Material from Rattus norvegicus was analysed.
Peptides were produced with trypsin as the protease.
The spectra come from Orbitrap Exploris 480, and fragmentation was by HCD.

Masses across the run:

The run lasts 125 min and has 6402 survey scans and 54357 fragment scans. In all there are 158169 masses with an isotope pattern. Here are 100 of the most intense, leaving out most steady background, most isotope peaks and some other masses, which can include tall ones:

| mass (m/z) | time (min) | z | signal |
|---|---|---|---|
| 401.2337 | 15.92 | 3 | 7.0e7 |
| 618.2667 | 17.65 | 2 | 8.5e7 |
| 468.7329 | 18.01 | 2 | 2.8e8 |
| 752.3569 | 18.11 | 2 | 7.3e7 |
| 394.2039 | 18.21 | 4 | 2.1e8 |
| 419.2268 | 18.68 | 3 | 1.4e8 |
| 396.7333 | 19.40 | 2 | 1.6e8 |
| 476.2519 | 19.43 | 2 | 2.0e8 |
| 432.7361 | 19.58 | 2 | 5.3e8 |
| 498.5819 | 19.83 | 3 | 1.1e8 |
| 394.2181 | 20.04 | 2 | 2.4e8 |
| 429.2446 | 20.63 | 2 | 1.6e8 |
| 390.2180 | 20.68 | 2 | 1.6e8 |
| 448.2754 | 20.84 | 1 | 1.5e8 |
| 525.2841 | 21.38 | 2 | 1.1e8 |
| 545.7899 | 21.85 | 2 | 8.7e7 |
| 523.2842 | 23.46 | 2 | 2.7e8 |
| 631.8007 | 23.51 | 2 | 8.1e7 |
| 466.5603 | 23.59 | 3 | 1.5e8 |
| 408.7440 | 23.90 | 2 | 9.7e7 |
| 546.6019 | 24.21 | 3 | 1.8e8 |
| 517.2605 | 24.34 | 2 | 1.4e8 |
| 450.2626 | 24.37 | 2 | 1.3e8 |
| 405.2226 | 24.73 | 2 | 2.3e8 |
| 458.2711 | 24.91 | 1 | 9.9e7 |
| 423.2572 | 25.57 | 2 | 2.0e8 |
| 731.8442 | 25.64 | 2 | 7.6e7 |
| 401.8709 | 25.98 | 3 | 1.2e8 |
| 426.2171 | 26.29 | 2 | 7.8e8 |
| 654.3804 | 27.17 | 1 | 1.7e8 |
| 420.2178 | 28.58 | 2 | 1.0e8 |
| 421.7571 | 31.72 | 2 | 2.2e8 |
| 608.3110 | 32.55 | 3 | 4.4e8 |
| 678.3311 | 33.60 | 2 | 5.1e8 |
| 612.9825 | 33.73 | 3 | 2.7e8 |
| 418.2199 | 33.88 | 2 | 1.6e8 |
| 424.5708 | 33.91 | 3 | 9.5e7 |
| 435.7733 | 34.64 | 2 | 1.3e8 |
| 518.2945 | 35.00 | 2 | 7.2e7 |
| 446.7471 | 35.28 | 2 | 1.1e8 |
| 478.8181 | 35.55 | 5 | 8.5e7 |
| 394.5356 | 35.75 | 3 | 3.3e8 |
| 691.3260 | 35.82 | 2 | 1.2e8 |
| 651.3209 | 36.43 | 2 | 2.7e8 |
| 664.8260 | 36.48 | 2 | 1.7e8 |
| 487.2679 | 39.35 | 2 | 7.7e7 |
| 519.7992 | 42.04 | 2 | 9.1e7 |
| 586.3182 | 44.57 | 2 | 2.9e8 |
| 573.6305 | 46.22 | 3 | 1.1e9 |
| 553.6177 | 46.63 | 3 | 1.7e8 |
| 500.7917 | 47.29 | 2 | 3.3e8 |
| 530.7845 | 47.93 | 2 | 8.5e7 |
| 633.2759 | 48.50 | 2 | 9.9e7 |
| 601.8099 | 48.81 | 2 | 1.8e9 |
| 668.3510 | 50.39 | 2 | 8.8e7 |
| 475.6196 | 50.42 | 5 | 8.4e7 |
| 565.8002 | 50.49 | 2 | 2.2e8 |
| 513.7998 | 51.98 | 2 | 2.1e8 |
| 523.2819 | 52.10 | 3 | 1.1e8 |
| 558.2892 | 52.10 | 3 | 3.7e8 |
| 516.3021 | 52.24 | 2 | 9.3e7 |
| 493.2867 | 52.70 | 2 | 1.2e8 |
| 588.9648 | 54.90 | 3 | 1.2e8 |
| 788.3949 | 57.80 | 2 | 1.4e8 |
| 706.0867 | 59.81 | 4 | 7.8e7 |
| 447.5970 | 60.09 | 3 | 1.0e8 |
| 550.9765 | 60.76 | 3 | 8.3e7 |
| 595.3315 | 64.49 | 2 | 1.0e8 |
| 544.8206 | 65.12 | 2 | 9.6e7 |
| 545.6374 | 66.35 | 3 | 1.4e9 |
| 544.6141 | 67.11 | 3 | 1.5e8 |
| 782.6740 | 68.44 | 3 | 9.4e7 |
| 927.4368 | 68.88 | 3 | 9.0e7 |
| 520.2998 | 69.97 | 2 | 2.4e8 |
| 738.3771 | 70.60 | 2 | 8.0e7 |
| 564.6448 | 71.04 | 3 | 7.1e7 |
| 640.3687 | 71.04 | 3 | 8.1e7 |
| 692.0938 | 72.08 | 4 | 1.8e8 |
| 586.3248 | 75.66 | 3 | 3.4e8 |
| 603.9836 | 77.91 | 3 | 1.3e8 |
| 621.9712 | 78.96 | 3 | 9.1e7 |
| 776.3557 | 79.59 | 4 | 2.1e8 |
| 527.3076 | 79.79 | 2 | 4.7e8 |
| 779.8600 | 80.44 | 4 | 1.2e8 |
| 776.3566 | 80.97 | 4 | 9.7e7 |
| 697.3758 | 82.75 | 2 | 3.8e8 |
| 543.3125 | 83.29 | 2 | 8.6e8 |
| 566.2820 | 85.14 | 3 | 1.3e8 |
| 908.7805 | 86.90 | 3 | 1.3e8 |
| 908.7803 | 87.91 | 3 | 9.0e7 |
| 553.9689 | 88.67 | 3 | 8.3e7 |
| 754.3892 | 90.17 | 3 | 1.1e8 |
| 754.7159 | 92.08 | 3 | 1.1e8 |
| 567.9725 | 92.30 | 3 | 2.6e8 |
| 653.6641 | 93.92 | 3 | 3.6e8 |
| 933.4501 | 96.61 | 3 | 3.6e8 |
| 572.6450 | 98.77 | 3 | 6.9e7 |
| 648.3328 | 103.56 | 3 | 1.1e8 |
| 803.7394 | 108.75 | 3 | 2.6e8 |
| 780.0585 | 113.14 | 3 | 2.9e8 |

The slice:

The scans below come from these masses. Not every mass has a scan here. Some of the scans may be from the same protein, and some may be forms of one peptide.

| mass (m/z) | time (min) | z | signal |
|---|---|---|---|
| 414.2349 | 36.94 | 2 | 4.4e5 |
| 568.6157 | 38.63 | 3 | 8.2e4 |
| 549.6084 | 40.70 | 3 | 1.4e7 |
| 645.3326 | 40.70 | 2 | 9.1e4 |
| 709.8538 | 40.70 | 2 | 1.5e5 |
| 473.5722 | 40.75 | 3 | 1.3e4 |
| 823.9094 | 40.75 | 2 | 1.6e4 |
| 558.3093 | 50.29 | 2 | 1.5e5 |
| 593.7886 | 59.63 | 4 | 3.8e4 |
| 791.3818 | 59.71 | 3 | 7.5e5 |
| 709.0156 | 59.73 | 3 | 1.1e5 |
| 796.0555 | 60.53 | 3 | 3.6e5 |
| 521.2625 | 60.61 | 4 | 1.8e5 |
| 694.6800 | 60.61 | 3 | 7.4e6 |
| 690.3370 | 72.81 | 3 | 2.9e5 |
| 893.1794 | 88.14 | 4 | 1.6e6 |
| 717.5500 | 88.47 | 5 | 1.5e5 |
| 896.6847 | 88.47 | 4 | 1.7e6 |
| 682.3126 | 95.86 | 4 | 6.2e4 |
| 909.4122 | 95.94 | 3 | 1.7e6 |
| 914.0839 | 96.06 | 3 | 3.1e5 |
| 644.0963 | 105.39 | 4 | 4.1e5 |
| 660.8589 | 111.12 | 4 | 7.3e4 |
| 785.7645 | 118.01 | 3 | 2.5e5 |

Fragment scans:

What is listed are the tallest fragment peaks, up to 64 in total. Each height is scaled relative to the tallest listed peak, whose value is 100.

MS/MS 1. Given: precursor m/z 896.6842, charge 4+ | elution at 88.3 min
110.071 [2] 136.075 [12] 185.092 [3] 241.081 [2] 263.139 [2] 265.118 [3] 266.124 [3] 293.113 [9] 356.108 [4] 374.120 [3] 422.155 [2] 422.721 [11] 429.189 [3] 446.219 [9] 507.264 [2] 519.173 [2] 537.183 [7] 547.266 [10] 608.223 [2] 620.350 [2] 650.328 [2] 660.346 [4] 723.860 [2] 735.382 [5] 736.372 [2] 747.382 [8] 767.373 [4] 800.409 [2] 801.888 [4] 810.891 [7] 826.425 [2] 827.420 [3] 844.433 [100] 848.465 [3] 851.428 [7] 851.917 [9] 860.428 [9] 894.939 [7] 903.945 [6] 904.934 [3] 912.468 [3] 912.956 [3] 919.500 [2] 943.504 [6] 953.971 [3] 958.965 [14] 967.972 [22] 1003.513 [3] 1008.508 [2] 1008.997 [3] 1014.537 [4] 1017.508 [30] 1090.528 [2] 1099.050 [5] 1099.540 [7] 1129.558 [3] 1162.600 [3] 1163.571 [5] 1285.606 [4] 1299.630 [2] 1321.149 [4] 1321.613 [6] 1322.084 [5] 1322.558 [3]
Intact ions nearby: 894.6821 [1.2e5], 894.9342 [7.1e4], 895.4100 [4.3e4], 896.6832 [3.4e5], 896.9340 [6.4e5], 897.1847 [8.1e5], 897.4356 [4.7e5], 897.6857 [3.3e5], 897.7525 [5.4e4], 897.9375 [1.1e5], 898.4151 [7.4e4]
Assignments:
y3: 446.219
y4: 547.266
y5: 660.346
y6: 747.382
y7: 844.433
y7++: 422.721
y8: 943.504
y9: 1014.537
y10: 1129.558
b2: 266.124
b4: 507.264
b5: 620.350
b6: 735.382
b7: 848.465
b8: 919.500
b10: 1162.600
b11: 1299.630
b11++: 650.328
b12++: 723.860
b13++: 767.373
b14++: 810.891
b15++: 860.428
b16++: 903.945
b17++: 967.972
b18++: 1017.508
b19++: 1099.050
b20++: 1163.571
b22++: 1285.606
y3-NH3: 429.189
y7-H2O: 826.425
y7-NH3: 827.420
b14-H2O++: 801.888
b15-H2O++: 851.428
b15-NH3++: 851.917
b16-H2O++: 894.939
b17-H2O++: 958.965
b18-H2O++: 1008.508
b18-NH3++: 1008.997
b19-NH3++: 1090.528
internal PS: 185.092
internal VY: 263.139
internal YE-CO: 265.118
internal YE: 293.113
internal EED-H2O: 356.108
internal EED: 374.120
internal YEE: 422.155
internal YEED: 537.183
imm H: 110.071
imm Y: 136.075
Call: HQQLLDLAQDHFSSVSQVYEEDAVPSITPC(pam)R
P(correct): 70%
Competing matches: nothing close
Protein: Cytochrome b-c1 complex subunit 1, mitochondrial (Uqcrc1, Q68FY0), if the peptide is right

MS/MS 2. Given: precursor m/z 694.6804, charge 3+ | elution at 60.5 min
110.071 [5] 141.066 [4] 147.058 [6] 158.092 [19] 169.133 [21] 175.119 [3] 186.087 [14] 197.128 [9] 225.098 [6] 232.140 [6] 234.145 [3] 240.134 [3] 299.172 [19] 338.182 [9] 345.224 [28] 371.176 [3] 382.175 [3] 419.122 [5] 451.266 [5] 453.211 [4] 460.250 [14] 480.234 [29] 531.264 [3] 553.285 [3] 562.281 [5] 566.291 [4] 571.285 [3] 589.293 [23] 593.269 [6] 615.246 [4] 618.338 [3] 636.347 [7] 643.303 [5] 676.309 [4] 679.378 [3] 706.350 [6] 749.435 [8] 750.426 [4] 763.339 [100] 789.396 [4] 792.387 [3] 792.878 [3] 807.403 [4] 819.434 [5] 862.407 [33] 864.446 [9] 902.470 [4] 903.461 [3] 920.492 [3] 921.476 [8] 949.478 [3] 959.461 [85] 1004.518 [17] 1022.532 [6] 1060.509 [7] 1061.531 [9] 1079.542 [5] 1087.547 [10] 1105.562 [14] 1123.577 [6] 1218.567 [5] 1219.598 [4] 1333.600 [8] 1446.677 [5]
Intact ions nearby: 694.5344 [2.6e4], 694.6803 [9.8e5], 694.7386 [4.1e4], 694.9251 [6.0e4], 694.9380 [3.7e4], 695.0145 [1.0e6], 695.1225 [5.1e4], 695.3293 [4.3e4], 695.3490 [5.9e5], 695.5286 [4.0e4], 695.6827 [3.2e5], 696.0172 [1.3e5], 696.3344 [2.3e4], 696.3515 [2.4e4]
Assignments:
y1: 175.119
y2: 232.140
y3: 345.224
y4: 460.250
y5: 589.293
y6: 763.339
y6++: 382.175
y7: 862.407
y8: 959.461
y8++: 480.234
y9: 1060.509
y11: 1218.567
y12: 1333.600
y13: 1446.677
y14++: 792.387
b2: 186.087
b3: 299.172
b6: 636.347
b7: 749.435
b8: 864.446
b9: 921.476
b10: 1022.532
b11: 1123.577
y5-H2O: 571.285
b6-H2O: 618.338
b9-H2O: 903.461
b10-H2O: 1004.518
b11-H2O: 1105.562
b11-H2O++: 553.285
a2: 158.092
internal PV-CO: 169.133
internal PV: 197.128
internal SH: 225.098
internal ISH: 338.182
internal PVC(pam): 371.176
internal C(pam)ED: 419.122
internal LISH: 451.266
internal SHLD: 453.211
internal PVC(pam)ED: 615.246
imm H: 110.071
Call: NALISHLDGTTPVC(pam)EDIGR
P(correct): 90%
Competing matches: nothing close
Protein: Cytochrome b-c1 complex subunit 1, mitochondrial (Uqcrc1, Q68FY0)

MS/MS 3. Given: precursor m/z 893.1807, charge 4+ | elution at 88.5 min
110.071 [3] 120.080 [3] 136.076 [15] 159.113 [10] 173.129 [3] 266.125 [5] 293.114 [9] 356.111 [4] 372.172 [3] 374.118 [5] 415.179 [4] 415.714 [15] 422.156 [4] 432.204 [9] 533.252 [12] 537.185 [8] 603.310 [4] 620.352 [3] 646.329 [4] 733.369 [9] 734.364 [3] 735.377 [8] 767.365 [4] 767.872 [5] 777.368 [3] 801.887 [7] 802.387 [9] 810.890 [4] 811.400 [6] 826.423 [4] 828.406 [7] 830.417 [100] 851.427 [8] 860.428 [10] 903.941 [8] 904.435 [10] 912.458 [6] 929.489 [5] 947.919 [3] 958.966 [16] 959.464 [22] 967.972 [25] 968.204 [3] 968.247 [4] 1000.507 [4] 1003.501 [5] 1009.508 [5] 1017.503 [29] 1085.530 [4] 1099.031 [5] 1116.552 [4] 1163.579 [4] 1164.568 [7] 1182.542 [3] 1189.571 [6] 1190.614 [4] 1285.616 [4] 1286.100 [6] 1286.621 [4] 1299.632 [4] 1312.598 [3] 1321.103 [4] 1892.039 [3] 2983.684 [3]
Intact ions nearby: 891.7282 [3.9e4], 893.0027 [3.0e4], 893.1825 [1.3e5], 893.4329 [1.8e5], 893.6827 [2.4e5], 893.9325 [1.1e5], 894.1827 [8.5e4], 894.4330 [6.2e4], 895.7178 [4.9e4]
Assignments:
y3: 432.204
y4: 533.252
y5: 646.329
y6: 733.369
y7: 830.417
y7++: 415.714
y8: 929.489
y9: 1000.507
b2: 266.125
b5: 620.352
b6: 735.377
b11: 1299.632
b13++: 767.365
b14++: 810.890
b15++: 860.428
b16++: 903.941
b17++: 967.972
b18++: 1017.503
b19++: 1099.031
b20++: 1163.579
b22++: 1285.616
b23++: 1321.103
y3-NH3: 415.179
y8-NH3: 912.458
b14-H2O++: 801.887
b14-NH3++: 802.387
b15-H2O++: 851.427
b17-H2O++: 958.966
b17-NH3++: 959.464
b23-NH3++: 1312.598
internal YE: 293.114
internal EED-H2O: 356.111
internal EED: 374.118
internal YEE: 422.156
internal YEED: 537.185
imm H: 110.071
imm F: 120.080
imm Y: 136.076
b13++ M+1: 767.872
b16++ M+1: 904.435
Call: HQQLLDLAQDHFSSVSQVYEEDAVPSITPC(cam)R
P(correct): 99%
Competing matches: nothing close
Protein: Cytochrome b-c1 complex subunit 1, mitochondrial (Uqcrc1, Q68FY0)

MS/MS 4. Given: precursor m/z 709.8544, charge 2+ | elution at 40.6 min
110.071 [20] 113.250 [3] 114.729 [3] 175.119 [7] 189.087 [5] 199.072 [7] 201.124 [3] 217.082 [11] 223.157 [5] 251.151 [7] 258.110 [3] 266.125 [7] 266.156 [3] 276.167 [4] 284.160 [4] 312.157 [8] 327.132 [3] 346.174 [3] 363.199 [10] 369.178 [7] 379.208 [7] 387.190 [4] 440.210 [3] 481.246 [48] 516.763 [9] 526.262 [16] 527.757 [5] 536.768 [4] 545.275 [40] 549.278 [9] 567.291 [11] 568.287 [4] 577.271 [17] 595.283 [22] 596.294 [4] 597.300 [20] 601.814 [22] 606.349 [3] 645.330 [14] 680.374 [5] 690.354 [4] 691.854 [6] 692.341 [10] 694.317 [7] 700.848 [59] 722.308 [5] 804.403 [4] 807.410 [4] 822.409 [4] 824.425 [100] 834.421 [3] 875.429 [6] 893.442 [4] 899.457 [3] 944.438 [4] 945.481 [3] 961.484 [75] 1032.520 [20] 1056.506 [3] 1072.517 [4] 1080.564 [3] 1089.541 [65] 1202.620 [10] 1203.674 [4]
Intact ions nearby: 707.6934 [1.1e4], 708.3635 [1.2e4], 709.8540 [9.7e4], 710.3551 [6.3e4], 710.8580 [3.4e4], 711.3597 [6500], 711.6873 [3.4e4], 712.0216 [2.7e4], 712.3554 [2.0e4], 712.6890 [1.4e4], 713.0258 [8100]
Assignments:
y1: 175.119
y2: 276.167
y3: 363.199
y4: 526.262
y5: 597.300
y7: 824.425
y8: 961.484
y8++: 481.246
y9: 1032.520
y9++: 516.763
y10: 1089.541
y10++: 545.275
y11: 1202.620
y11++: 601.814
y12++: 645.330
b2: 217.082
b4: 387.190
b6: 595.283
b8: 822.409
b9: 893.442
b10: 1056.506
y3-NH3: 346.174
y6-NH3: 694.317
y7-NH3: 807.410
y10-NH3: 1072.517
y10-NH3++: 536.768
b2-H2O: 199.072
b3-H2O: 312.157
b4-H2O: 369.178
b5-H2O: 440.210
b6-H2O: 577.271
b7-H2O: 690.354
b8-H2O: 804.403
b9-H2O: 875.429
a2: 189.087
a6: 567.291
prec-H2O++: 700.848
internal SI: 201.124
internal HL-CO: 223.157
internal HL: 251.151
internal GAH: 266.125
internal IGAH: 379.208
imm H: 110.071
Call: ESIGAHLNAYSTR
P(correct): 99%
Competing matches: nothing close
Protein: Cytochrome b-c1 complex subunit 1, mitochondrial (Uqcrc1, Q68FY0)

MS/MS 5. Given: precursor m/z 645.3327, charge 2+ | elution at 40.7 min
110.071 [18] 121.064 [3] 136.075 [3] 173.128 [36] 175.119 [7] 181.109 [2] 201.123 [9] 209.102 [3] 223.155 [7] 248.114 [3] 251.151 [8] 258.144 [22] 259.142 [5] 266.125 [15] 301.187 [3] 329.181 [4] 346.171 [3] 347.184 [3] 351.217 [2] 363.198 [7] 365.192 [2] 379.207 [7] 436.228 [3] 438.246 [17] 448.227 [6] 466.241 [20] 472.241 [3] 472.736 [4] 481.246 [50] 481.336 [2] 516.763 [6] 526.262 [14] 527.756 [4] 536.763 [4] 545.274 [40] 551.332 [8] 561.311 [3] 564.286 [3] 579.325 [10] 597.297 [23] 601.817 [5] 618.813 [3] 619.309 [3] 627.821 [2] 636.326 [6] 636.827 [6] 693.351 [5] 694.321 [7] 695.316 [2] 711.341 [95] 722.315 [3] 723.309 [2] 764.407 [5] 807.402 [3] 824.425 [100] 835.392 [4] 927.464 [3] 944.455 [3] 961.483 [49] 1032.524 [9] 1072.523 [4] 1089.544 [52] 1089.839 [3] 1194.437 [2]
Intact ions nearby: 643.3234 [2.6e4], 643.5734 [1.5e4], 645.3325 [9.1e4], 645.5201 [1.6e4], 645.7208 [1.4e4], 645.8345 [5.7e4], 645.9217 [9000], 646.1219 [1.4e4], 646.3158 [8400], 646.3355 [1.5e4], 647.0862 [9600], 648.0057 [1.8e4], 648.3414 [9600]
Relative to scan 4, the neutral mass is about 129.04 Da lighter. The two peak together, so the shorter may have broken off the longer in the ion source. Recurring here: that scan's y7, y8, y8++, y9, y9++, y10, y10++ and y11++. Shifted by that mass: scan 4's b4 to 258.144 (b3 here), b6 to 466.241 (b5 here), b9 to 764.407 (b8 here), b10 to 927.464 (b9 here).
Assignments:
y1: 175.119
y3: 363.198
y4: 526.262
y5: 597.297
y6: 711.341
y7: 824.425
y8: 961.483
y8++: 481.246
y9: 1032.524
y9++: 516.763
y10: 1089.544
y10++: 545.274
y11++: 601.817
b2: 201.123
b3: 258.144
b4: 329.181
b5: 466.241
b6: 579.325
b7++: 347.184
b8: 764.407
b9: 927.464
y2-NH3: 259.142
y3-NH3: 346.171
y6-NH3: 694.321
y7-NH3: 807.402
y8-NH3: 944.455
y8-H2O++: 472.241
y8-NH3++: 472.736
y10-NH3: 1072.523
y10-NH3++: 536.763
b5-H2O: 448.227
b6-H2O: 561.311
a2: 173.128
a4: 301.187
a5: 438.246
a6: 551.332
prec-H2O++: 636.326
internal AH-CO: 181.109
internal AH: 209.102
internal HL-CO: 223.155
internal HL: 251.151
internal GAH: 266.125
internal HLN: 365.192
internal IGAH: 379.207
internal AHLN: 436.228
imm H: 110.071
imm Y: 136.075
prec-H2O++ M+1: 636.827
Call: SIGAHLNAYSTR
P(correct): 99%
Competing matches: nothing close
Protein: Cytochrome b-c1 complex subunit 1, mitochondrial (Uqcrc1, Q68FY0)

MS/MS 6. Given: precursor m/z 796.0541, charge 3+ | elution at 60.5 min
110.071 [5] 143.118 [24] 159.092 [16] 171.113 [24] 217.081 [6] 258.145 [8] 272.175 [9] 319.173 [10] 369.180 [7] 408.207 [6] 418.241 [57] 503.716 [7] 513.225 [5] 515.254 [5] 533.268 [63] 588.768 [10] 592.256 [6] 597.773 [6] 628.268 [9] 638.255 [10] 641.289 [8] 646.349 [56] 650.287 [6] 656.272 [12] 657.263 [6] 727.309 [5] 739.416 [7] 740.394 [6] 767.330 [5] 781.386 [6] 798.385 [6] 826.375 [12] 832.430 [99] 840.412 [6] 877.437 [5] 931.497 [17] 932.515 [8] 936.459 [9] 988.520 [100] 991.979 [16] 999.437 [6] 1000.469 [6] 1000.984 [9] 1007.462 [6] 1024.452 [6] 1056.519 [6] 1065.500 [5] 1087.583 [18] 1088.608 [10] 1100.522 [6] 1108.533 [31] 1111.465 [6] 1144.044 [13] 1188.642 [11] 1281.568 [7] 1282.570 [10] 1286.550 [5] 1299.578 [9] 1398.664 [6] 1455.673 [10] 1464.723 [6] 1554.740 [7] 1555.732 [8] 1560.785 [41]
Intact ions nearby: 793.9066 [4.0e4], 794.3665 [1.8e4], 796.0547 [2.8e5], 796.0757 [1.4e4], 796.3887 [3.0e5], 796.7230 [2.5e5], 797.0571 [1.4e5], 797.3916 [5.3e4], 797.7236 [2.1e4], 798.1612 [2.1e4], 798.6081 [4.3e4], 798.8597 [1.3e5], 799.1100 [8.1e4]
Assignments:
y3: 319.173
y4: 418.241
y5: 533.268
y6: 646.349
y7: 832.430
y8: 931.497
y9: 988.520
y10: 1087.583
y11: 1188.642
y14: 1560.785
y17++: 936.459
y18++: 1000.469
y20++: 1108.533
y21++: 1144.044
b2: 171.113
b3: 258.145
b5: 515.254
b8: 826.375
b10: 1024.452
b12: 1299.578
b12++: 650.287
b14: 1455.673
b15: 1554.740
y7-NH3++: 408.207
y15-H2O++: 840.412
y18-NH3++: 991.979
b4-H2O: 369.180
b10-NH3: 1007.462
b12-H2O: 1281.568
b12-H2O++: 641.289
a2: 143.118
internal SE: 217.081
imm H: 110.071
imm W: 159.092
b12-H2O M+1: 1282.570
b15 M+1: 1555.732
Call: VASEQSSHPTC(pam)TVGVWIDVGSR
P(correct): 85%
Competing matches: nothing close
Protein: Cytochrome b-c1 complex subunit 1, mitochondrial (Uqcrc1, Q68FY0)

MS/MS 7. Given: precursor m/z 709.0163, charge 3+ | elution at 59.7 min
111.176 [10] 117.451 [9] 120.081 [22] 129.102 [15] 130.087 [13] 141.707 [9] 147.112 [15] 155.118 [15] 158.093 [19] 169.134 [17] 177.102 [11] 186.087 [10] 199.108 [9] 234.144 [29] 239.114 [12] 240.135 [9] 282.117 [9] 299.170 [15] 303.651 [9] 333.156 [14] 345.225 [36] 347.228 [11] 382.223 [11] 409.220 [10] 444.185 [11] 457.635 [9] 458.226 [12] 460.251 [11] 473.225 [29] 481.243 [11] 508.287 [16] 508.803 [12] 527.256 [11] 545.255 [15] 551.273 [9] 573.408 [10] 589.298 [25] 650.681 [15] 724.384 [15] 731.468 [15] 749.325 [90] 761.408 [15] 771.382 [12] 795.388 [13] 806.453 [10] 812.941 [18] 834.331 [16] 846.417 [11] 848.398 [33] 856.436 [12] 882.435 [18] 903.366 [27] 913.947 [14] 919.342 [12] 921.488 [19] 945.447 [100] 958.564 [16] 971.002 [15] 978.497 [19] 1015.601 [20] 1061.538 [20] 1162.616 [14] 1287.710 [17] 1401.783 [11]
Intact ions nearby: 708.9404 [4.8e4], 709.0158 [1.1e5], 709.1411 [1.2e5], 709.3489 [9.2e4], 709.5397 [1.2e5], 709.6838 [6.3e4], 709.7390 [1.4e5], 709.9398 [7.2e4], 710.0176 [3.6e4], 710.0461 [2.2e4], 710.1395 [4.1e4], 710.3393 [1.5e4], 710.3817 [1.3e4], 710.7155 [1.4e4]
Against scan 2, the neutral mass is about 43.01 Da heavier. Shared peaks include that scan's b2, b3, y3, y4 and y5.
Assignments:
y3: 345.225
y4: 460.251
y5: 589.298
y6: 749.325
y7: 848.398
y8: 945.447
y8++: 473.225
y16++: 913.947
b2: 186.087
b3: 299.170
b7: 806.453
b8: 921.488
b9: 978.497
b9-NH3++: 481.243
b10-H2O: 1061.538
a2: 158.093
internal TP: 199.108
internal LISH(cam): 508.287
Call: NALISH(cam)LDGTTPVC(cam)EDIGR
P(correct): 70%
Competing matches: nothing close
Protein: Cytochrome b-c1 complex subunit 1, mitochondrial (Uqcrc1, Q68FY0), if the peptide is right

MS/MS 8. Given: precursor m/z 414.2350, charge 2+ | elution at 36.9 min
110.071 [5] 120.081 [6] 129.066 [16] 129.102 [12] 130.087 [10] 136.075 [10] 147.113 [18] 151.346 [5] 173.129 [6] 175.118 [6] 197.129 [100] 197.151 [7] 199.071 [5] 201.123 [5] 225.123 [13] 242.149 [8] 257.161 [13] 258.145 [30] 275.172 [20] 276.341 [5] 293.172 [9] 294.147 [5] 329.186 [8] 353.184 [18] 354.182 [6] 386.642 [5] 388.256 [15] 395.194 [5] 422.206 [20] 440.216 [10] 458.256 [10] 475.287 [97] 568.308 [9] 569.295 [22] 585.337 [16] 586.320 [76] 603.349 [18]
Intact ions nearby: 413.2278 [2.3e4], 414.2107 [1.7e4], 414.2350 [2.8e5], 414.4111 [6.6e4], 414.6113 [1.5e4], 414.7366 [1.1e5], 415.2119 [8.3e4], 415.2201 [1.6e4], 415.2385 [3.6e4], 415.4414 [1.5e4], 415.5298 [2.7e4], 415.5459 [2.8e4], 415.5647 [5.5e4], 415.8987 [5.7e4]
Assignments:
y1: 147.113
y2: 275.172
y3: 388.256
y4: 475.287
y5: 603.349
b2: 225.123
b3: 353.184
b4: 440.216
y1-H2O: 129.102
y1-NH3: 130.087
y2-H2O: 257.161
y2-NH3: 258.145
y4-NH3: 458.256
y5-H2O: 585.337
y5-NH3: 586.320
y5-H2O++: 293.172
b4-H2O: 422.206
a2: 197.129
internal SL-CO: 173.129
internal SL: 201.123
internal IQ: 242.149
Call: (pyro)-QIQSLQK
P(correct): 99%
Competing matches: nothing close
Protein: cAMP-dependent protein kinase type I-alpha regulatory subunit (Prkar1a, P09456)

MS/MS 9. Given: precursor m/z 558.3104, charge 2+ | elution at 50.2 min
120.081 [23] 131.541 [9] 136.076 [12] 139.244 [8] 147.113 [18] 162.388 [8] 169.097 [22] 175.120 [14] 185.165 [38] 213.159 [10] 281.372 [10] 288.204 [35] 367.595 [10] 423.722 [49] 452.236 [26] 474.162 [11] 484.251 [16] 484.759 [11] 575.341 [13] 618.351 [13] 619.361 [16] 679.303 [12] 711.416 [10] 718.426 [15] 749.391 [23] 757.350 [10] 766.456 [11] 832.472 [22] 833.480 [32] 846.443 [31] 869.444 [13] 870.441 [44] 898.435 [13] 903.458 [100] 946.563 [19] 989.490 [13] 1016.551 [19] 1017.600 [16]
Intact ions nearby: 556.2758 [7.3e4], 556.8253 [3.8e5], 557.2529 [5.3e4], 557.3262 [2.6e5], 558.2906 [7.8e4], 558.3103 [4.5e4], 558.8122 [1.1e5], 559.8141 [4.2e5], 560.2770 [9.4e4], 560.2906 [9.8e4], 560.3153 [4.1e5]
Assignments:
y1: 147.113
y6: 749.391
y7: 846.443
y7++: 423.722
y8: 903.458
y8++: 452.236
y9: 1016.551
b2: 213.159
a2: 185.165
Call: VLGPC(cam)SEILK
P(correct): 70%
Competing matches: VLGPC(pam)SDILK (10%)
Protein: cAMP-dependent protein kinase type I-beta regulatory subunit (Prkar1b, P81377), if the peptide is right

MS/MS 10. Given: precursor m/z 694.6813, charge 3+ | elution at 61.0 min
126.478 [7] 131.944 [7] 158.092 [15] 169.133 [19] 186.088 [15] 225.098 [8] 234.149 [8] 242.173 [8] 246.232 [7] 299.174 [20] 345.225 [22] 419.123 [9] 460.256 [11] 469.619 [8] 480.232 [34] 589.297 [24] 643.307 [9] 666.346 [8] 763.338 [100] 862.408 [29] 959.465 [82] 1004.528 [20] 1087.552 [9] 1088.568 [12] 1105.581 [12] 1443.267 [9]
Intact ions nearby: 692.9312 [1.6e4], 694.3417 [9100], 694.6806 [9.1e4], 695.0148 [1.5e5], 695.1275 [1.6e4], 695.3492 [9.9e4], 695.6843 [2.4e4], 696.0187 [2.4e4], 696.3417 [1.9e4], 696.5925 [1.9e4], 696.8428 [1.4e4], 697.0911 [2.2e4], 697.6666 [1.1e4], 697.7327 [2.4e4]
Assignments:
y3: 345.225
y4: 460.256
y5: 589.297
y6: 763.338
y7: 862.408
y8: 959.465
y8++: 480.232
b2: 186.088
b3: 299.174
b10-H2O: 1004.528
b11-H2O: 1105.581
a2: 158.092
internal SH: 225.098
internal C(pam)ED: 419.123
Call: NALISHLDGTTPVC(pam)EDIGR
P(correct): 40%
Competing matches: nothing close
Protein: Cytochrome b-c1 complex subunit 1, mitochondrial (Uqcrc1, Q68FY0), if the peptide is right

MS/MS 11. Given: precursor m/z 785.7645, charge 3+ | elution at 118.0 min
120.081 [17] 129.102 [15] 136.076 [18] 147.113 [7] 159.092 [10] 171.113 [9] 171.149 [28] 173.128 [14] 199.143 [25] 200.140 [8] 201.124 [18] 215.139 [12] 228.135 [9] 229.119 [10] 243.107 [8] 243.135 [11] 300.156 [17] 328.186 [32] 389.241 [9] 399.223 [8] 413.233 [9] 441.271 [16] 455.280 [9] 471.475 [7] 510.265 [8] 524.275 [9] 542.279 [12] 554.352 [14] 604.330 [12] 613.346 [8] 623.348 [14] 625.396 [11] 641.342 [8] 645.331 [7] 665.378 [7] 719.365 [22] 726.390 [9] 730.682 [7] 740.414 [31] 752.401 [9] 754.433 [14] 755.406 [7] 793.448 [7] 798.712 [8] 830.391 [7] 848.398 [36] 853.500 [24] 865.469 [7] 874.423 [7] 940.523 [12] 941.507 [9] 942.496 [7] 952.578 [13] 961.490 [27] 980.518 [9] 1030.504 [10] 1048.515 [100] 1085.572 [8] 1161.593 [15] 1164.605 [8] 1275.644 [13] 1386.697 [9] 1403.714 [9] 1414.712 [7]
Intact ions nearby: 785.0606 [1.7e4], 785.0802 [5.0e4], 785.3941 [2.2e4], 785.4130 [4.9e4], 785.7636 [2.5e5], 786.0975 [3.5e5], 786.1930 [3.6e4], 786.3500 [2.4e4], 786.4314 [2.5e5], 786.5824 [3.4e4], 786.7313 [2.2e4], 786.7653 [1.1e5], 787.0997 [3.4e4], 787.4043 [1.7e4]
Assignments:
y1: 147.113
y3: 389.241
y5: 604.330
y6: 719.365
y7: 848.398
y8: 961.490
y9: 1048.515
y10: 1161.593
y11: 1275.644
y12: 1403.714
b2: 199.143
b3: 328.186
b4: 441.271
b5: 554.352
b6: 625.396
b7: 740.414
b8: 853.500
b9: 952.578
y1-H2O: 129.102
y7-H2O: 830.391
y9-H2O: 1030.504
y12-NH3: 1386.697
a2: 171.149
internal IS-CO: 173.128
internal VQ-CO: 200.140
internal IS: 201.124
internal EL-CO: 215.139
internal VQ: 228.135
internal VE: 229.119
internal QN: 243.107
internal EL: 243.135
internal LAD: 300.156
internal ADIV: 399.223
Call: VVELLADIVQNISLEDSQIEK
P(correct): 90%
Competing matches: nothing close
Protein: Cytochrome b-c1 complex subunit 1, mitochondrial (Uqcrc1, Q68FY0)

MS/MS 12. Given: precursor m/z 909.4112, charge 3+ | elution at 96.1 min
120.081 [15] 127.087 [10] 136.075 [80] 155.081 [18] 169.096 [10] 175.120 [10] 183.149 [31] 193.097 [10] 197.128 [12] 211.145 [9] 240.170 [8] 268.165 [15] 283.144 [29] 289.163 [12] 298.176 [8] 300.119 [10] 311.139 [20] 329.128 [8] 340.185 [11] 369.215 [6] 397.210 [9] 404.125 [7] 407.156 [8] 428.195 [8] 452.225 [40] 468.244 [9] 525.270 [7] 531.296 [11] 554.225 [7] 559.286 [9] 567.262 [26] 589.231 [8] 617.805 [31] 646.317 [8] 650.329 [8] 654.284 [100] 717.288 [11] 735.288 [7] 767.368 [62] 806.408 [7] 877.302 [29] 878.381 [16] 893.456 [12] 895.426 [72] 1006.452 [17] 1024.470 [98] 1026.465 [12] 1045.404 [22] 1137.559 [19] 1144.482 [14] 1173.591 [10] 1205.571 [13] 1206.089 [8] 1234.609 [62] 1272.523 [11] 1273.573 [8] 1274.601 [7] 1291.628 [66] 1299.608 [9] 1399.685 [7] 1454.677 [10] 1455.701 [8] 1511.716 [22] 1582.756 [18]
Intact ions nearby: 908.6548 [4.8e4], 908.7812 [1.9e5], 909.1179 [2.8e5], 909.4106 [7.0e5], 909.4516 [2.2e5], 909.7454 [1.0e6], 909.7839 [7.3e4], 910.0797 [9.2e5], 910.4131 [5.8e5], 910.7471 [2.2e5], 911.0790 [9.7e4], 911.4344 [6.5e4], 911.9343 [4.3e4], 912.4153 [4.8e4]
Assignments:
y1: 175.120
y2: 289.163
y3: 452.225
y4: 567.262
y5: 654.284
y6: 767.368
y7: 895.426
y8: 1024.470
y9: 1137.559
y10: 1234.609
y10++: 617.805
y11: 1291.628
y11++: 646.317
y12: 1454.677
y13: 1511.716
y14: 1582.756
b2: 311.139
b4: 589.231
b5: 717.288
b8: 1045.404
b9: 1144.482
b11: 1272.523
y8-H2O: 1006.452
y11-NH3: 1274.601
y22-NH3++: 1273.573
a2: 283.144
internal GP-CO: 127.087
internal GP: 155.081
internal PA: 169.096
internal PI-CO: 183.149
internal PI: 211.145
internal PAV: 268.165
internal C(cam)PA: 329.128
internal PIE: 340.185
internal GPIE: 397.210
internal DQC(cam): 404.125
internal YDQ: 407.156
internal C(cam)PAV: 428.195
internal PIEQ: 468.244
internal FYDQ: 554.225
internal PAVAGY: 559.286
imm F: 120.081
imm Y: 136.075
Call: YFYDQC(cam)PAVAGYGPIEQLSDYNR
P(correct): 99%
Competing matches: nothing close
Protein: Cytochrome b-c1 complex subunit 1, mitochondrial (Uqcrc1, Q68FY0)

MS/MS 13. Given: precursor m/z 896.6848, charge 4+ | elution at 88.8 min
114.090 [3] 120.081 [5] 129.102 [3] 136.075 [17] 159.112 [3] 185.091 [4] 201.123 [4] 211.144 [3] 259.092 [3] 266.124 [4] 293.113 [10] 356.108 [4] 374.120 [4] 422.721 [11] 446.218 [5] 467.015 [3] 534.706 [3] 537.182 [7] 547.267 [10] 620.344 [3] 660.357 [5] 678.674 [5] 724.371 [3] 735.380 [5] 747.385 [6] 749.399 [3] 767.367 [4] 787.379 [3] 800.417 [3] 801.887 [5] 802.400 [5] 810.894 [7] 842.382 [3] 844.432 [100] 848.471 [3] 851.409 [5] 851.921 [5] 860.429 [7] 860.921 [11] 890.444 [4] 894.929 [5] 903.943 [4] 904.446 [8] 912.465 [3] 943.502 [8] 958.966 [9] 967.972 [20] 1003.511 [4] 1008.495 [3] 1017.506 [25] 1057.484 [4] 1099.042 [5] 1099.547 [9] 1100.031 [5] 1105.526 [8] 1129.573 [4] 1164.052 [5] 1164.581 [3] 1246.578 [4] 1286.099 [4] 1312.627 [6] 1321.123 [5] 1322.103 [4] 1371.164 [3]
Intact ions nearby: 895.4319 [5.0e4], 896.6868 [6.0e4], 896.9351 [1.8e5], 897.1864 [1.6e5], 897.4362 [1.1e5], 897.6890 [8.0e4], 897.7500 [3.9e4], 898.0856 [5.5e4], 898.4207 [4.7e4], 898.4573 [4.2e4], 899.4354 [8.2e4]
Against scan 3, the neutral mass is about 14.02 Da heavier. Recurring here: scan 3's b13++, b14++, b15++, b16++, b17++, b18++, b19++ and b23++. Moved by the same mass: scan 3's y3 to 446.218, y4 to 547.267, y5 to 660.357, y6 to 747.385, y7 to 844.432.
Assignments:
y3: 446.218
y4: 547.267
y5: 660.357
y6: 747.385
y7: 844.432
y7++: 422.721
y8: 943.502
y10: 1129.573
b2: 266.124
b5: 620.344
b6: 735.380
b7: 848.471
b13++: 767.367
b14++: 810.894
b15++: 860.429
b16++: 903.943
b17++: 967.972
b18++: 1017.506
b18+++: 678.674
b19++: 1099.042
b23++: 1321.123
b14-H2O++: 801.887
b15-NH3++: 851.921
b16-H2O++: 894.929
b17-H2O++: 958.966
b18-H2O++: 1008.495
internal PS: 185.091
internal SI: 201.123
internal EE: 259.092
internal YE: 293.113
internal EED-H2O: 356.108
internal EED: 374.120
internal YEED: 537.182
imm F: 120.081
imm Y: 136.075
b16++ M+1: 904.446
b19++ M+1: 1099.547
Call: HQQLLDLAQDHFSSVSQVYEEDAVPSITPC(cam)R(me)
P(correct): 90%
Competing matches: nothing close
Protein: Cytochrome b-c1 complex subunit 1, mitochondrial (Uqcrc1, Q68FY0)

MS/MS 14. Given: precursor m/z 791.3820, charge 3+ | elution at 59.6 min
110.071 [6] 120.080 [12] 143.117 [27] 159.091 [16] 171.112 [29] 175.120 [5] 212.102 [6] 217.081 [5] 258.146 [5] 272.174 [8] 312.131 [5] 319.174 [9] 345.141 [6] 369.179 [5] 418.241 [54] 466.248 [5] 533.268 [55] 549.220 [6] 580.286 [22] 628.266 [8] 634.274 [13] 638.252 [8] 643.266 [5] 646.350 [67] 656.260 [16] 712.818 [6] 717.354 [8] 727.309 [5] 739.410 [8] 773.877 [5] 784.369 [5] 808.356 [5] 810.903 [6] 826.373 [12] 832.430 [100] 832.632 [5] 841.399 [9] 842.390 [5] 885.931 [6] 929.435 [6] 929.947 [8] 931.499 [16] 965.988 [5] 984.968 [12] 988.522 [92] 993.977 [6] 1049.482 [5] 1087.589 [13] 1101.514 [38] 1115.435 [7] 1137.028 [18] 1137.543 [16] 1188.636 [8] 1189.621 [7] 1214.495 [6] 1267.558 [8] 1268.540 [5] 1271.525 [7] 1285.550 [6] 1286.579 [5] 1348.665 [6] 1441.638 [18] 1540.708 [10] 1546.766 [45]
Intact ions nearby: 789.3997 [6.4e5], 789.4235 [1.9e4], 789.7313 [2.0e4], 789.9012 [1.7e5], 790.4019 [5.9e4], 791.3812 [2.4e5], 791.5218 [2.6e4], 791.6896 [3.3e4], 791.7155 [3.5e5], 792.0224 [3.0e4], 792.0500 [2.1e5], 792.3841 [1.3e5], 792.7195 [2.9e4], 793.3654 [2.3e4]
Against scan 6, this peptide measures about 14.02 Da lighter. The peaks in common include that scan's y4, y5, y6, y7, y8, y9, y10 and y11. Shifted by that mass, divided by the ion's charge: that scan's b12 to 1285.550, b14 to 1441.638, b15 to 1540.708, y14 to 1546.766, y20++ to 1101.514.
Assignments:
y1: 175.120
y3: 319.174
y4: 418.241
y5: 533.268
y6: 646.350
y7: 832.430
y8: 931.499
y8++: 466.248
y9: 988.522
y10: 1087.589
y11: 1188.636
y12: 1348.665
y14: 1546.766
y16++: 885.931
y20++: 1101.514
y21++: 1137.028
b2: 171.112
b3: 258.146
b8: 826.373
b12: 1285.550
b14: 1441.638
b15: 1540.708
y18-NH3++: 984.968
y19-NH3++: 1049.482
b4-H2O: 369.179
b8-H2O: 808.356
b12-H2O++: 634.274
a2: 143.117
internal SE: 217.081
internal SSH: 312.131
internal SEQ: 345.141
imm H: 110.071
imm W: 159.091
Call: VASEQSSHPTC(cam)TVGVWIDVGSR
P(correct): 99%
Competing matches: nothing close
Protein: Cytochrome b-c1 complex subunit 1, mitochondrial (Uqcrc1, Q68FY0)

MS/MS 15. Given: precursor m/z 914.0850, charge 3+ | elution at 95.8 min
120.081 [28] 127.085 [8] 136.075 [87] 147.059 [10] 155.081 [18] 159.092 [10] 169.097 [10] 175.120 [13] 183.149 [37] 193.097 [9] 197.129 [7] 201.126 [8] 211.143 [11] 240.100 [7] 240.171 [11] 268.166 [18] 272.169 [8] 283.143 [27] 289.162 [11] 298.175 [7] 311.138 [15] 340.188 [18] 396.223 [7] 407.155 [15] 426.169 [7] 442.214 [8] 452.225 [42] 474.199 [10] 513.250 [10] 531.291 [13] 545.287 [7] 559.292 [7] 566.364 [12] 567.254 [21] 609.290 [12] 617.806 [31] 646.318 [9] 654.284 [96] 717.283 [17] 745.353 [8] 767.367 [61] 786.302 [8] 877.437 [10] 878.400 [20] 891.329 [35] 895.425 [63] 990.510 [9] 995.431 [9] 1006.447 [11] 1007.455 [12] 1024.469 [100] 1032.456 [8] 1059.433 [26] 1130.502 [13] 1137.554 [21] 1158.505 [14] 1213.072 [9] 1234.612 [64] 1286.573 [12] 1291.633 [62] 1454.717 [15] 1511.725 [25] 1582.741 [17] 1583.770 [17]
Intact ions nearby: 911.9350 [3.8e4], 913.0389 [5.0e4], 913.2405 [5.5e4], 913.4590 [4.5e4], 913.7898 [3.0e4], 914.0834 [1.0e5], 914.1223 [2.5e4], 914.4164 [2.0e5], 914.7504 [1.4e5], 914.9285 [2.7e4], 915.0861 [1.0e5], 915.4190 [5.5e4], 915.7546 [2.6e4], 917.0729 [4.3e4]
Compared with scan 12, this peptide measures about 14.02 Da heavier. Recurring here: scan 12's y8, y9, y10, y10++, y11, y11++, y13 and y14. Shifted by that mass: scan 12's b8 to 1059.433, b9 to 1158.505, b11 to 1286.573.
Assignments:
y1: 175.120
y2: 289.162
y3: 452.225
y4: 567.254
y5: 654.284
y6: 767.367
y7: 895.425
y8: 1024.469
y9: 1137.554
y10: 1234.612
y10++: 617.806
y11: 1291.633
y11++: 646.318
y12: 1454.717
y13: 1511.725
y14: 1582.741
b2: 311.138
b3: 474.199
b5: 717.283
b6: 891.329
b8: 1059.433
b9: 1158.505
b11: 1286.573
y7-NH3: 878.400
y8-H2O: 1006.447
y8-NH3: 1007.455
y10-NH3++: 609.290
a2: 283.143
a9: 1130.502
internal GP-CO: 127.085
internal GP: 155.081
internal PA: 169.097
internal PI-CO: 183.149
internal PI: 211.143
internal PAV: 268.166
internal PIE: 340.188
internal PAVAG: 396.223
internal YDQ: 407.155
internal FYD: 426.169
internal C(pam)PAV: 442.214
internal PAVAGY: 559.292
imm F: 120.081
imm Y: 136.075
Call: YFYDQC(pam)PAVAGYGPIEQLSDYNR
P(correct): 90%
Competing matches: nothing close
Protein: Cytochrome b-c1 complex subunit 1, mitochondrial (Uqcrc1, Q68FY0)

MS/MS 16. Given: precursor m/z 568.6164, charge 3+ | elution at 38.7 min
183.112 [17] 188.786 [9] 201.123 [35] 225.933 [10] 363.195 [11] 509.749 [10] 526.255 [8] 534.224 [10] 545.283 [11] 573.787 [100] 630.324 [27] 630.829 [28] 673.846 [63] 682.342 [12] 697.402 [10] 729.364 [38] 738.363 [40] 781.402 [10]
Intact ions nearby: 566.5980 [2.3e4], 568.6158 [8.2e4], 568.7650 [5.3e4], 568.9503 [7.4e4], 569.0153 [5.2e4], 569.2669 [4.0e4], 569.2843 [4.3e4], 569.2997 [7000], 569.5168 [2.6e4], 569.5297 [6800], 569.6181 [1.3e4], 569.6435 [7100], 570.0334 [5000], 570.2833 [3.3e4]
Assignments:
y3: 363.195
y4: 526.255
y8++: 509.749
y9++: 545.283
y10++: 573.787
y11++: 630.324
y12++: 673.846
y13++: 738.363
y13-H2O++: 729.364
a2: 201.123
y11++ M+1: 630.829
Call: EVESIGAH(cam)LNAYSTR
P(correct): 70%
Competing matches: nothing close
Protein: Cytochrome b-c1 complex subunit 1, mitochondrial (Uqcrc1, Q68FY0), if the peptide is right

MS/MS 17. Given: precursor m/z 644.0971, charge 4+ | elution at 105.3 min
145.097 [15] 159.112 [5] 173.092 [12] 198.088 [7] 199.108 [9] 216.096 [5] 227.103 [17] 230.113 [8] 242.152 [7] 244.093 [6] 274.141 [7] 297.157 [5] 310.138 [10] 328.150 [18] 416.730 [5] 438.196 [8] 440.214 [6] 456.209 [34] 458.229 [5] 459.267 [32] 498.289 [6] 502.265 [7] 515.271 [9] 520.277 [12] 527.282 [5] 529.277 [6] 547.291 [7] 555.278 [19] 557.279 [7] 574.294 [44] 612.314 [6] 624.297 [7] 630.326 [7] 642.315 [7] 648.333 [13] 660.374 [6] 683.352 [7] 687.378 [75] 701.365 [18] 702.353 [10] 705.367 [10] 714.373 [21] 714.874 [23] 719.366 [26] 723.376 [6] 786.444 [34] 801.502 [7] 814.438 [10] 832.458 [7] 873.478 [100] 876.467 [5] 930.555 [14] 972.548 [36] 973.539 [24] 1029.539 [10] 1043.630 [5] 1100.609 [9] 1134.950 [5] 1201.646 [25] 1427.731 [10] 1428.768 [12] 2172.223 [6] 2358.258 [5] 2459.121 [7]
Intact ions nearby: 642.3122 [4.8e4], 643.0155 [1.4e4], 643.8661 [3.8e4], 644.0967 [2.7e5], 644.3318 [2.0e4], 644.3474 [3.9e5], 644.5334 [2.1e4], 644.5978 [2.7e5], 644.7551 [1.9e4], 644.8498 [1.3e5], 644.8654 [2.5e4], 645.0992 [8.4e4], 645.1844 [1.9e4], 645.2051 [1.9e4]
Assignments:
y4: 459.267
y5: 574.294
y6: 687.378
y7: 786.444
y8: 873.478
y9: 972.548
y10: 1100.609
y11: 1201.646
y13: 1427.731
y13++: 714.373
b2: 173.092
b3: 274.141
b5: 520.277
b6: 648.333
b7: 719.366
b8: 832.458
y13-H2O++: 705.367
b5-H2O: 502.265
b6-H2O: 630.326
b7-H2O: 701.365
b7-NH3: 702.353
b8-H2O: 814.438
b10-H2O: 1029.539
a2: 145.097
internal QS-H2O: 198.088
internal PE-CO: 199.108
internal QS: 216.096
internal PE: 227.103
internal TQ: 230.113
internal LQ: 242.152
internal PET-H2O: 310.138
internal PET: 328.150
internal PETQ: 456.209
internal PETQV: 555.278
y13++ M+1: 714.874
Call: TATFVQALQSVPETQVSVLDNGLR
P(correct): 99%
Competing matches: nothing close
Protein: Cytochrome b-c1 complex subunit 1, mitochondrial (Uqcrc1, Q68FY0)

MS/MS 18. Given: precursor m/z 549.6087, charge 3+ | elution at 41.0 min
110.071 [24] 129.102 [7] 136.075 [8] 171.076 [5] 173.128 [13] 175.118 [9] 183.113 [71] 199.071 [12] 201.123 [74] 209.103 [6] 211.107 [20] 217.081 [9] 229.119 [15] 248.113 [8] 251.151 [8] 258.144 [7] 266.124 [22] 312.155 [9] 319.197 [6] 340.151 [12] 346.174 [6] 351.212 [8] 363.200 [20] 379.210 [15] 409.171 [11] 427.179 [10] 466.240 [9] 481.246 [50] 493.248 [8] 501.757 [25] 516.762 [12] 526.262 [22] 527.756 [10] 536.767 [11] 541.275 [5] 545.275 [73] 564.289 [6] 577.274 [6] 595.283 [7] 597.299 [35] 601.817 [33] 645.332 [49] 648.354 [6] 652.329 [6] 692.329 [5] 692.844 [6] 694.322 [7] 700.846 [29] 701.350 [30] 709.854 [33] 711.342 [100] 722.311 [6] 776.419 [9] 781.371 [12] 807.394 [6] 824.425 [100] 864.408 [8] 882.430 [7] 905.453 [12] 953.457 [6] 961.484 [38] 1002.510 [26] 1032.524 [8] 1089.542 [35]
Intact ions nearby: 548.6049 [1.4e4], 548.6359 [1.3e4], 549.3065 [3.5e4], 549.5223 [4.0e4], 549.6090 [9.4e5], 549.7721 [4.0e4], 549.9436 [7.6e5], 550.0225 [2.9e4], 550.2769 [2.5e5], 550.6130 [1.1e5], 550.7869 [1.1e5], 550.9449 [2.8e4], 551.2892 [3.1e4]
Compared with scan 4, the neutral mass is about 228.11 Da heavier. The two peak together, so the shorter may have broken off the longer in the ion source. The peaks in common include that scan's y8, y8++, y9, y9++, y10, y10++, y11++ and y12++.
Assignments:
y1: 175.118
y3: 363.200
y4: 526.262
y5: 597.299
y6: 711.342
y7: 824.425
y8: 961.484
y8++: 481.246
y9: 1032.524
y9++: 516.762
y10: 1089.542
y10++: 545.275
y11++: 601.817
y12++: 645.332
y13++: 709.854
b2: 229.119
y3-NH3: 346.174
y7-NH3: 807.394
y10-NH3++: 536.767
y13-H2O++: 700.846
b2-H2O: 211.107
b3-H2O: 340.151
b4-H2O: 427.179
a2: 201.123
internal ES-H2O: 199.071
internal AH: 209.103
internal ES: 217.081
internal HL: 251.151
internal SIG: 258.144
internal GAH: 266.124
internal IGAH: 379.210
imm H: 110.071
imm Y: 136.075
y13-H2O++ M+1: 701.350
Call: EVESIGAHLNAYSTR
P(correct): 99%
Competing matches: nothing close
Protein: Cytochrome b-c1 complex subunit 1, mitochondrial (Uqcrc1, Q68FY0)

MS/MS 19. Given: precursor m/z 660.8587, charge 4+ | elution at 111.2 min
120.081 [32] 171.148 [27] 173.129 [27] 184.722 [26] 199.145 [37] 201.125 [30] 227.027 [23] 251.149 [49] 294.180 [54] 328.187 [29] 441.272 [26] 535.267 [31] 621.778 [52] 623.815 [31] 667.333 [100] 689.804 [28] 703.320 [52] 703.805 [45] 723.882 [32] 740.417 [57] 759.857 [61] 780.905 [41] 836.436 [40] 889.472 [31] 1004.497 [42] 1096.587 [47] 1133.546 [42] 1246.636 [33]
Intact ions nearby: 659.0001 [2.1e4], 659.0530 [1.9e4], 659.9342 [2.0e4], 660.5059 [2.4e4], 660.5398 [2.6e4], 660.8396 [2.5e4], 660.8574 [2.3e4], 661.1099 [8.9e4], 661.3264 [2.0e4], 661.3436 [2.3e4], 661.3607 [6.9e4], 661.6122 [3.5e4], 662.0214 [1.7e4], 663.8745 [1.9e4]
Relative to scan 11, this peptide measures about 285.13 Da heavier. The peaks in common include scan 11's b2, b3, b4 and b7. Shifted by that mass: scan 11's y5 to 889.472 (y7 here), y6 to 1004.497 (y8 here), y7 to 1133.546 (y9 here), y8 to 1246.636 (y10 here).
Assignments:
y7: 889.472
y8: 1004.497
y9: 1133.546
y10: 1246.636
y10++: 623.815
y11++: 667.333
y12++: 723.882
y13++: 780.905
b2: 199.145
b3: 328.187
b4: 441.272
b7: 740.417
a2: 171.148
internal IS-CO: 173.129
internal IS: 201.125
Call: VVELLADIVQNISLEDSQIEKER
P(correct): 99%
Competing matches: nothing close
Protein: Cytochrome b-c1 complex subunit 1, mitochondrial (Uqcrc1, Q68FY0)

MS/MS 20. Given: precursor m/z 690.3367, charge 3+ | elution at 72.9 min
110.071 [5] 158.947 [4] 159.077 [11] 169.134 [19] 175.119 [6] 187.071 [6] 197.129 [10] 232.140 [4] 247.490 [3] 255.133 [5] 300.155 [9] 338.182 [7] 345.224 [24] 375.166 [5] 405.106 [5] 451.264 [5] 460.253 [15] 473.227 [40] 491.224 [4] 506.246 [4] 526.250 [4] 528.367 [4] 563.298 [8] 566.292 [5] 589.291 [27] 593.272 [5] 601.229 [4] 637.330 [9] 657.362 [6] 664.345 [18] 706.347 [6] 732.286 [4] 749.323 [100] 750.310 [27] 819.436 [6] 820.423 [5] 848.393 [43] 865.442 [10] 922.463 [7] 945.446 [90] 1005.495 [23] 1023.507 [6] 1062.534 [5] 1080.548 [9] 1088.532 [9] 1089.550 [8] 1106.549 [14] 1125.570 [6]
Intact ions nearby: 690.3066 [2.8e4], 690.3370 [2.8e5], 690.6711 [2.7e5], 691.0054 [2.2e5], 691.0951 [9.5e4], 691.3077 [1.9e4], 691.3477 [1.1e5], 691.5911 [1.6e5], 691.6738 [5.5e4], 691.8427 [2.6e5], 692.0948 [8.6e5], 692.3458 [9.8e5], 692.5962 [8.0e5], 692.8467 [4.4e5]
Relative to scan 2, the neutral mass is about 13.03 Da lighter. Recurring here: scan 2's y1, y2, y3, y4 and y5.
Assignments:
y1: 175.119
y2: 232.140
y3: 345.224
y4: 460.253
y5: 589.291
y6: 749.323
y6++: 375.166
y7: 848.393
y8: 945.446
y8++: 473.227
b2: 187.071
b3: 300.155
b6: 637.330
b8: 865.442
b9: 922.463
b10: 1023.507
b10-H2O: 1005.495
b11-H2O: 1106.549
a2: 159.077
internal PV-CO: 169.134
internal PV: 197.129
internal ISH: 338.182
internal C(cam)ED: 405.106
internal LISH: 451.264
internal PVC(cam)ED: 601.229
imm H: 110.071
Call: N(deam)ALISHLDGTTPVC(cam)EDIGR
P(correct): 99%
Competing matches: nothing close
Protein: Cytochrome b-c1 complex subunit 1, mitochondrial (Uqcrc1, Q68FY0)

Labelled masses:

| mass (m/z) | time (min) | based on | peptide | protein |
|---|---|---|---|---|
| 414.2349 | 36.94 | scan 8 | (pyro)-QIQSLQK | Prkar1a |
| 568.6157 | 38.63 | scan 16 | EVESIGAH(cam)LNAYSTR (uncertain) | Uqcrc1, if the peptide is right |
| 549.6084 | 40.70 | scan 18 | EVESIGAHLNAYSTR | Uqcrc1 |
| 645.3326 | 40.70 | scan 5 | SIGAHLNAYSTR | Uqcrc1 |
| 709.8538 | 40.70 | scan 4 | ESIGAHLNAYSTR | Uqcrc1 |
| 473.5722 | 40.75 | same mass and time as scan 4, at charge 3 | ESIGAHLNAYSTR | Uqcrc1 |
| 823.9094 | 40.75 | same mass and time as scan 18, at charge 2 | EVESIGAHLNAYSTR | Uqcrc1 |
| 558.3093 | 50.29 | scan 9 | VLGPC(cam)SEILK (uncertain) | Prkar1b, if the peptide is right |
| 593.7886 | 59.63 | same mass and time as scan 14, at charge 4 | VASEQSSHPTC(cam)TVGVWIDVGSR | Uqcrc1 |
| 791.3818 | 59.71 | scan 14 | VASEQSSHPTC(cam)TVGVWIDVGSR | Uqcrc1 |
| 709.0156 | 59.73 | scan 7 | NALISH(cam)LDGTTPVC(cam)EDIGR (uncertain) | Uqcrc1, if the peptide is right |
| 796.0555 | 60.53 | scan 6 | VASEQSSHPTC(pam)TVGVWIDVGSR | Uqcrc1 |
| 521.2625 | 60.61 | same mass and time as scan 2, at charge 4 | NALISHLDGTTPVC(pam)EDIGR | Uqcrc1 |
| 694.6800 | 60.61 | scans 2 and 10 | NALISHLDGTTPVC(pam)EDIGR | Uqcrc1 |
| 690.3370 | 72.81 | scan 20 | N(deam)ALISHLDGTTPVC(cam)EDIGR | Uqcrc1 |
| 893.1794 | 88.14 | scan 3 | HQQLLDLAQDHFSSVSQVYEEDAVPSITPC(cam)R | Uqcrc1 |
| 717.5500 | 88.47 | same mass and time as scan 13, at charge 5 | HQQLLDLAQDHFSSVSQVYEEDAVPSITPC(cam)R(me) | Uqcrc1 |
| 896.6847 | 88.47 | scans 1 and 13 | HQQLLDLAQDHFSSVSQVYEEDAVPSITPC(cam)R(me) | Uqcrc1 |
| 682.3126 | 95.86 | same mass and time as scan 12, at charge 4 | YFYDQC(cam)PAVAGYGPIEQLSDYNR | Uqcrc1 |
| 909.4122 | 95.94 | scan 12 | YFYDQC(cam)PAVAGYGPIEQLSDYNR | Uqcrc1 |
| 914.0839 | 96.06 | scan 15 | YFYDQC(pam)PAVAGYGPIEQLSDYNR | Uqcrc1 |
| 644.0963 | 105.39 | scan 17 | TATFVQALQSVPETQVSVLDNGLR | Uqcrc1 |
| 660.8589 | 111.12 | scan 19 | VVELLADIVQNISLEDSQIEKER | Uqcrc1 |
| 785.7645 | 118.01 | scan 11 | VVELLADIVQNISLEDSQIEK | Uqcrc1 |

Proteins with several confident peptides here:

- Scans 2, 3, 4, 5, 6, 11, 12, 13, 14, 15, 17, 18, 19 and 20: 10 peptides of Cytochrome b-c1 complex subunit 1, mitochondrial (Uqcrc1, Q68FY0). These scans cover residues 35-80, 112-126, 143-165, 239-269, 397-415 and 448-470 of its 480 residues. Scans 1, 7, 10 and 16 may belong here too.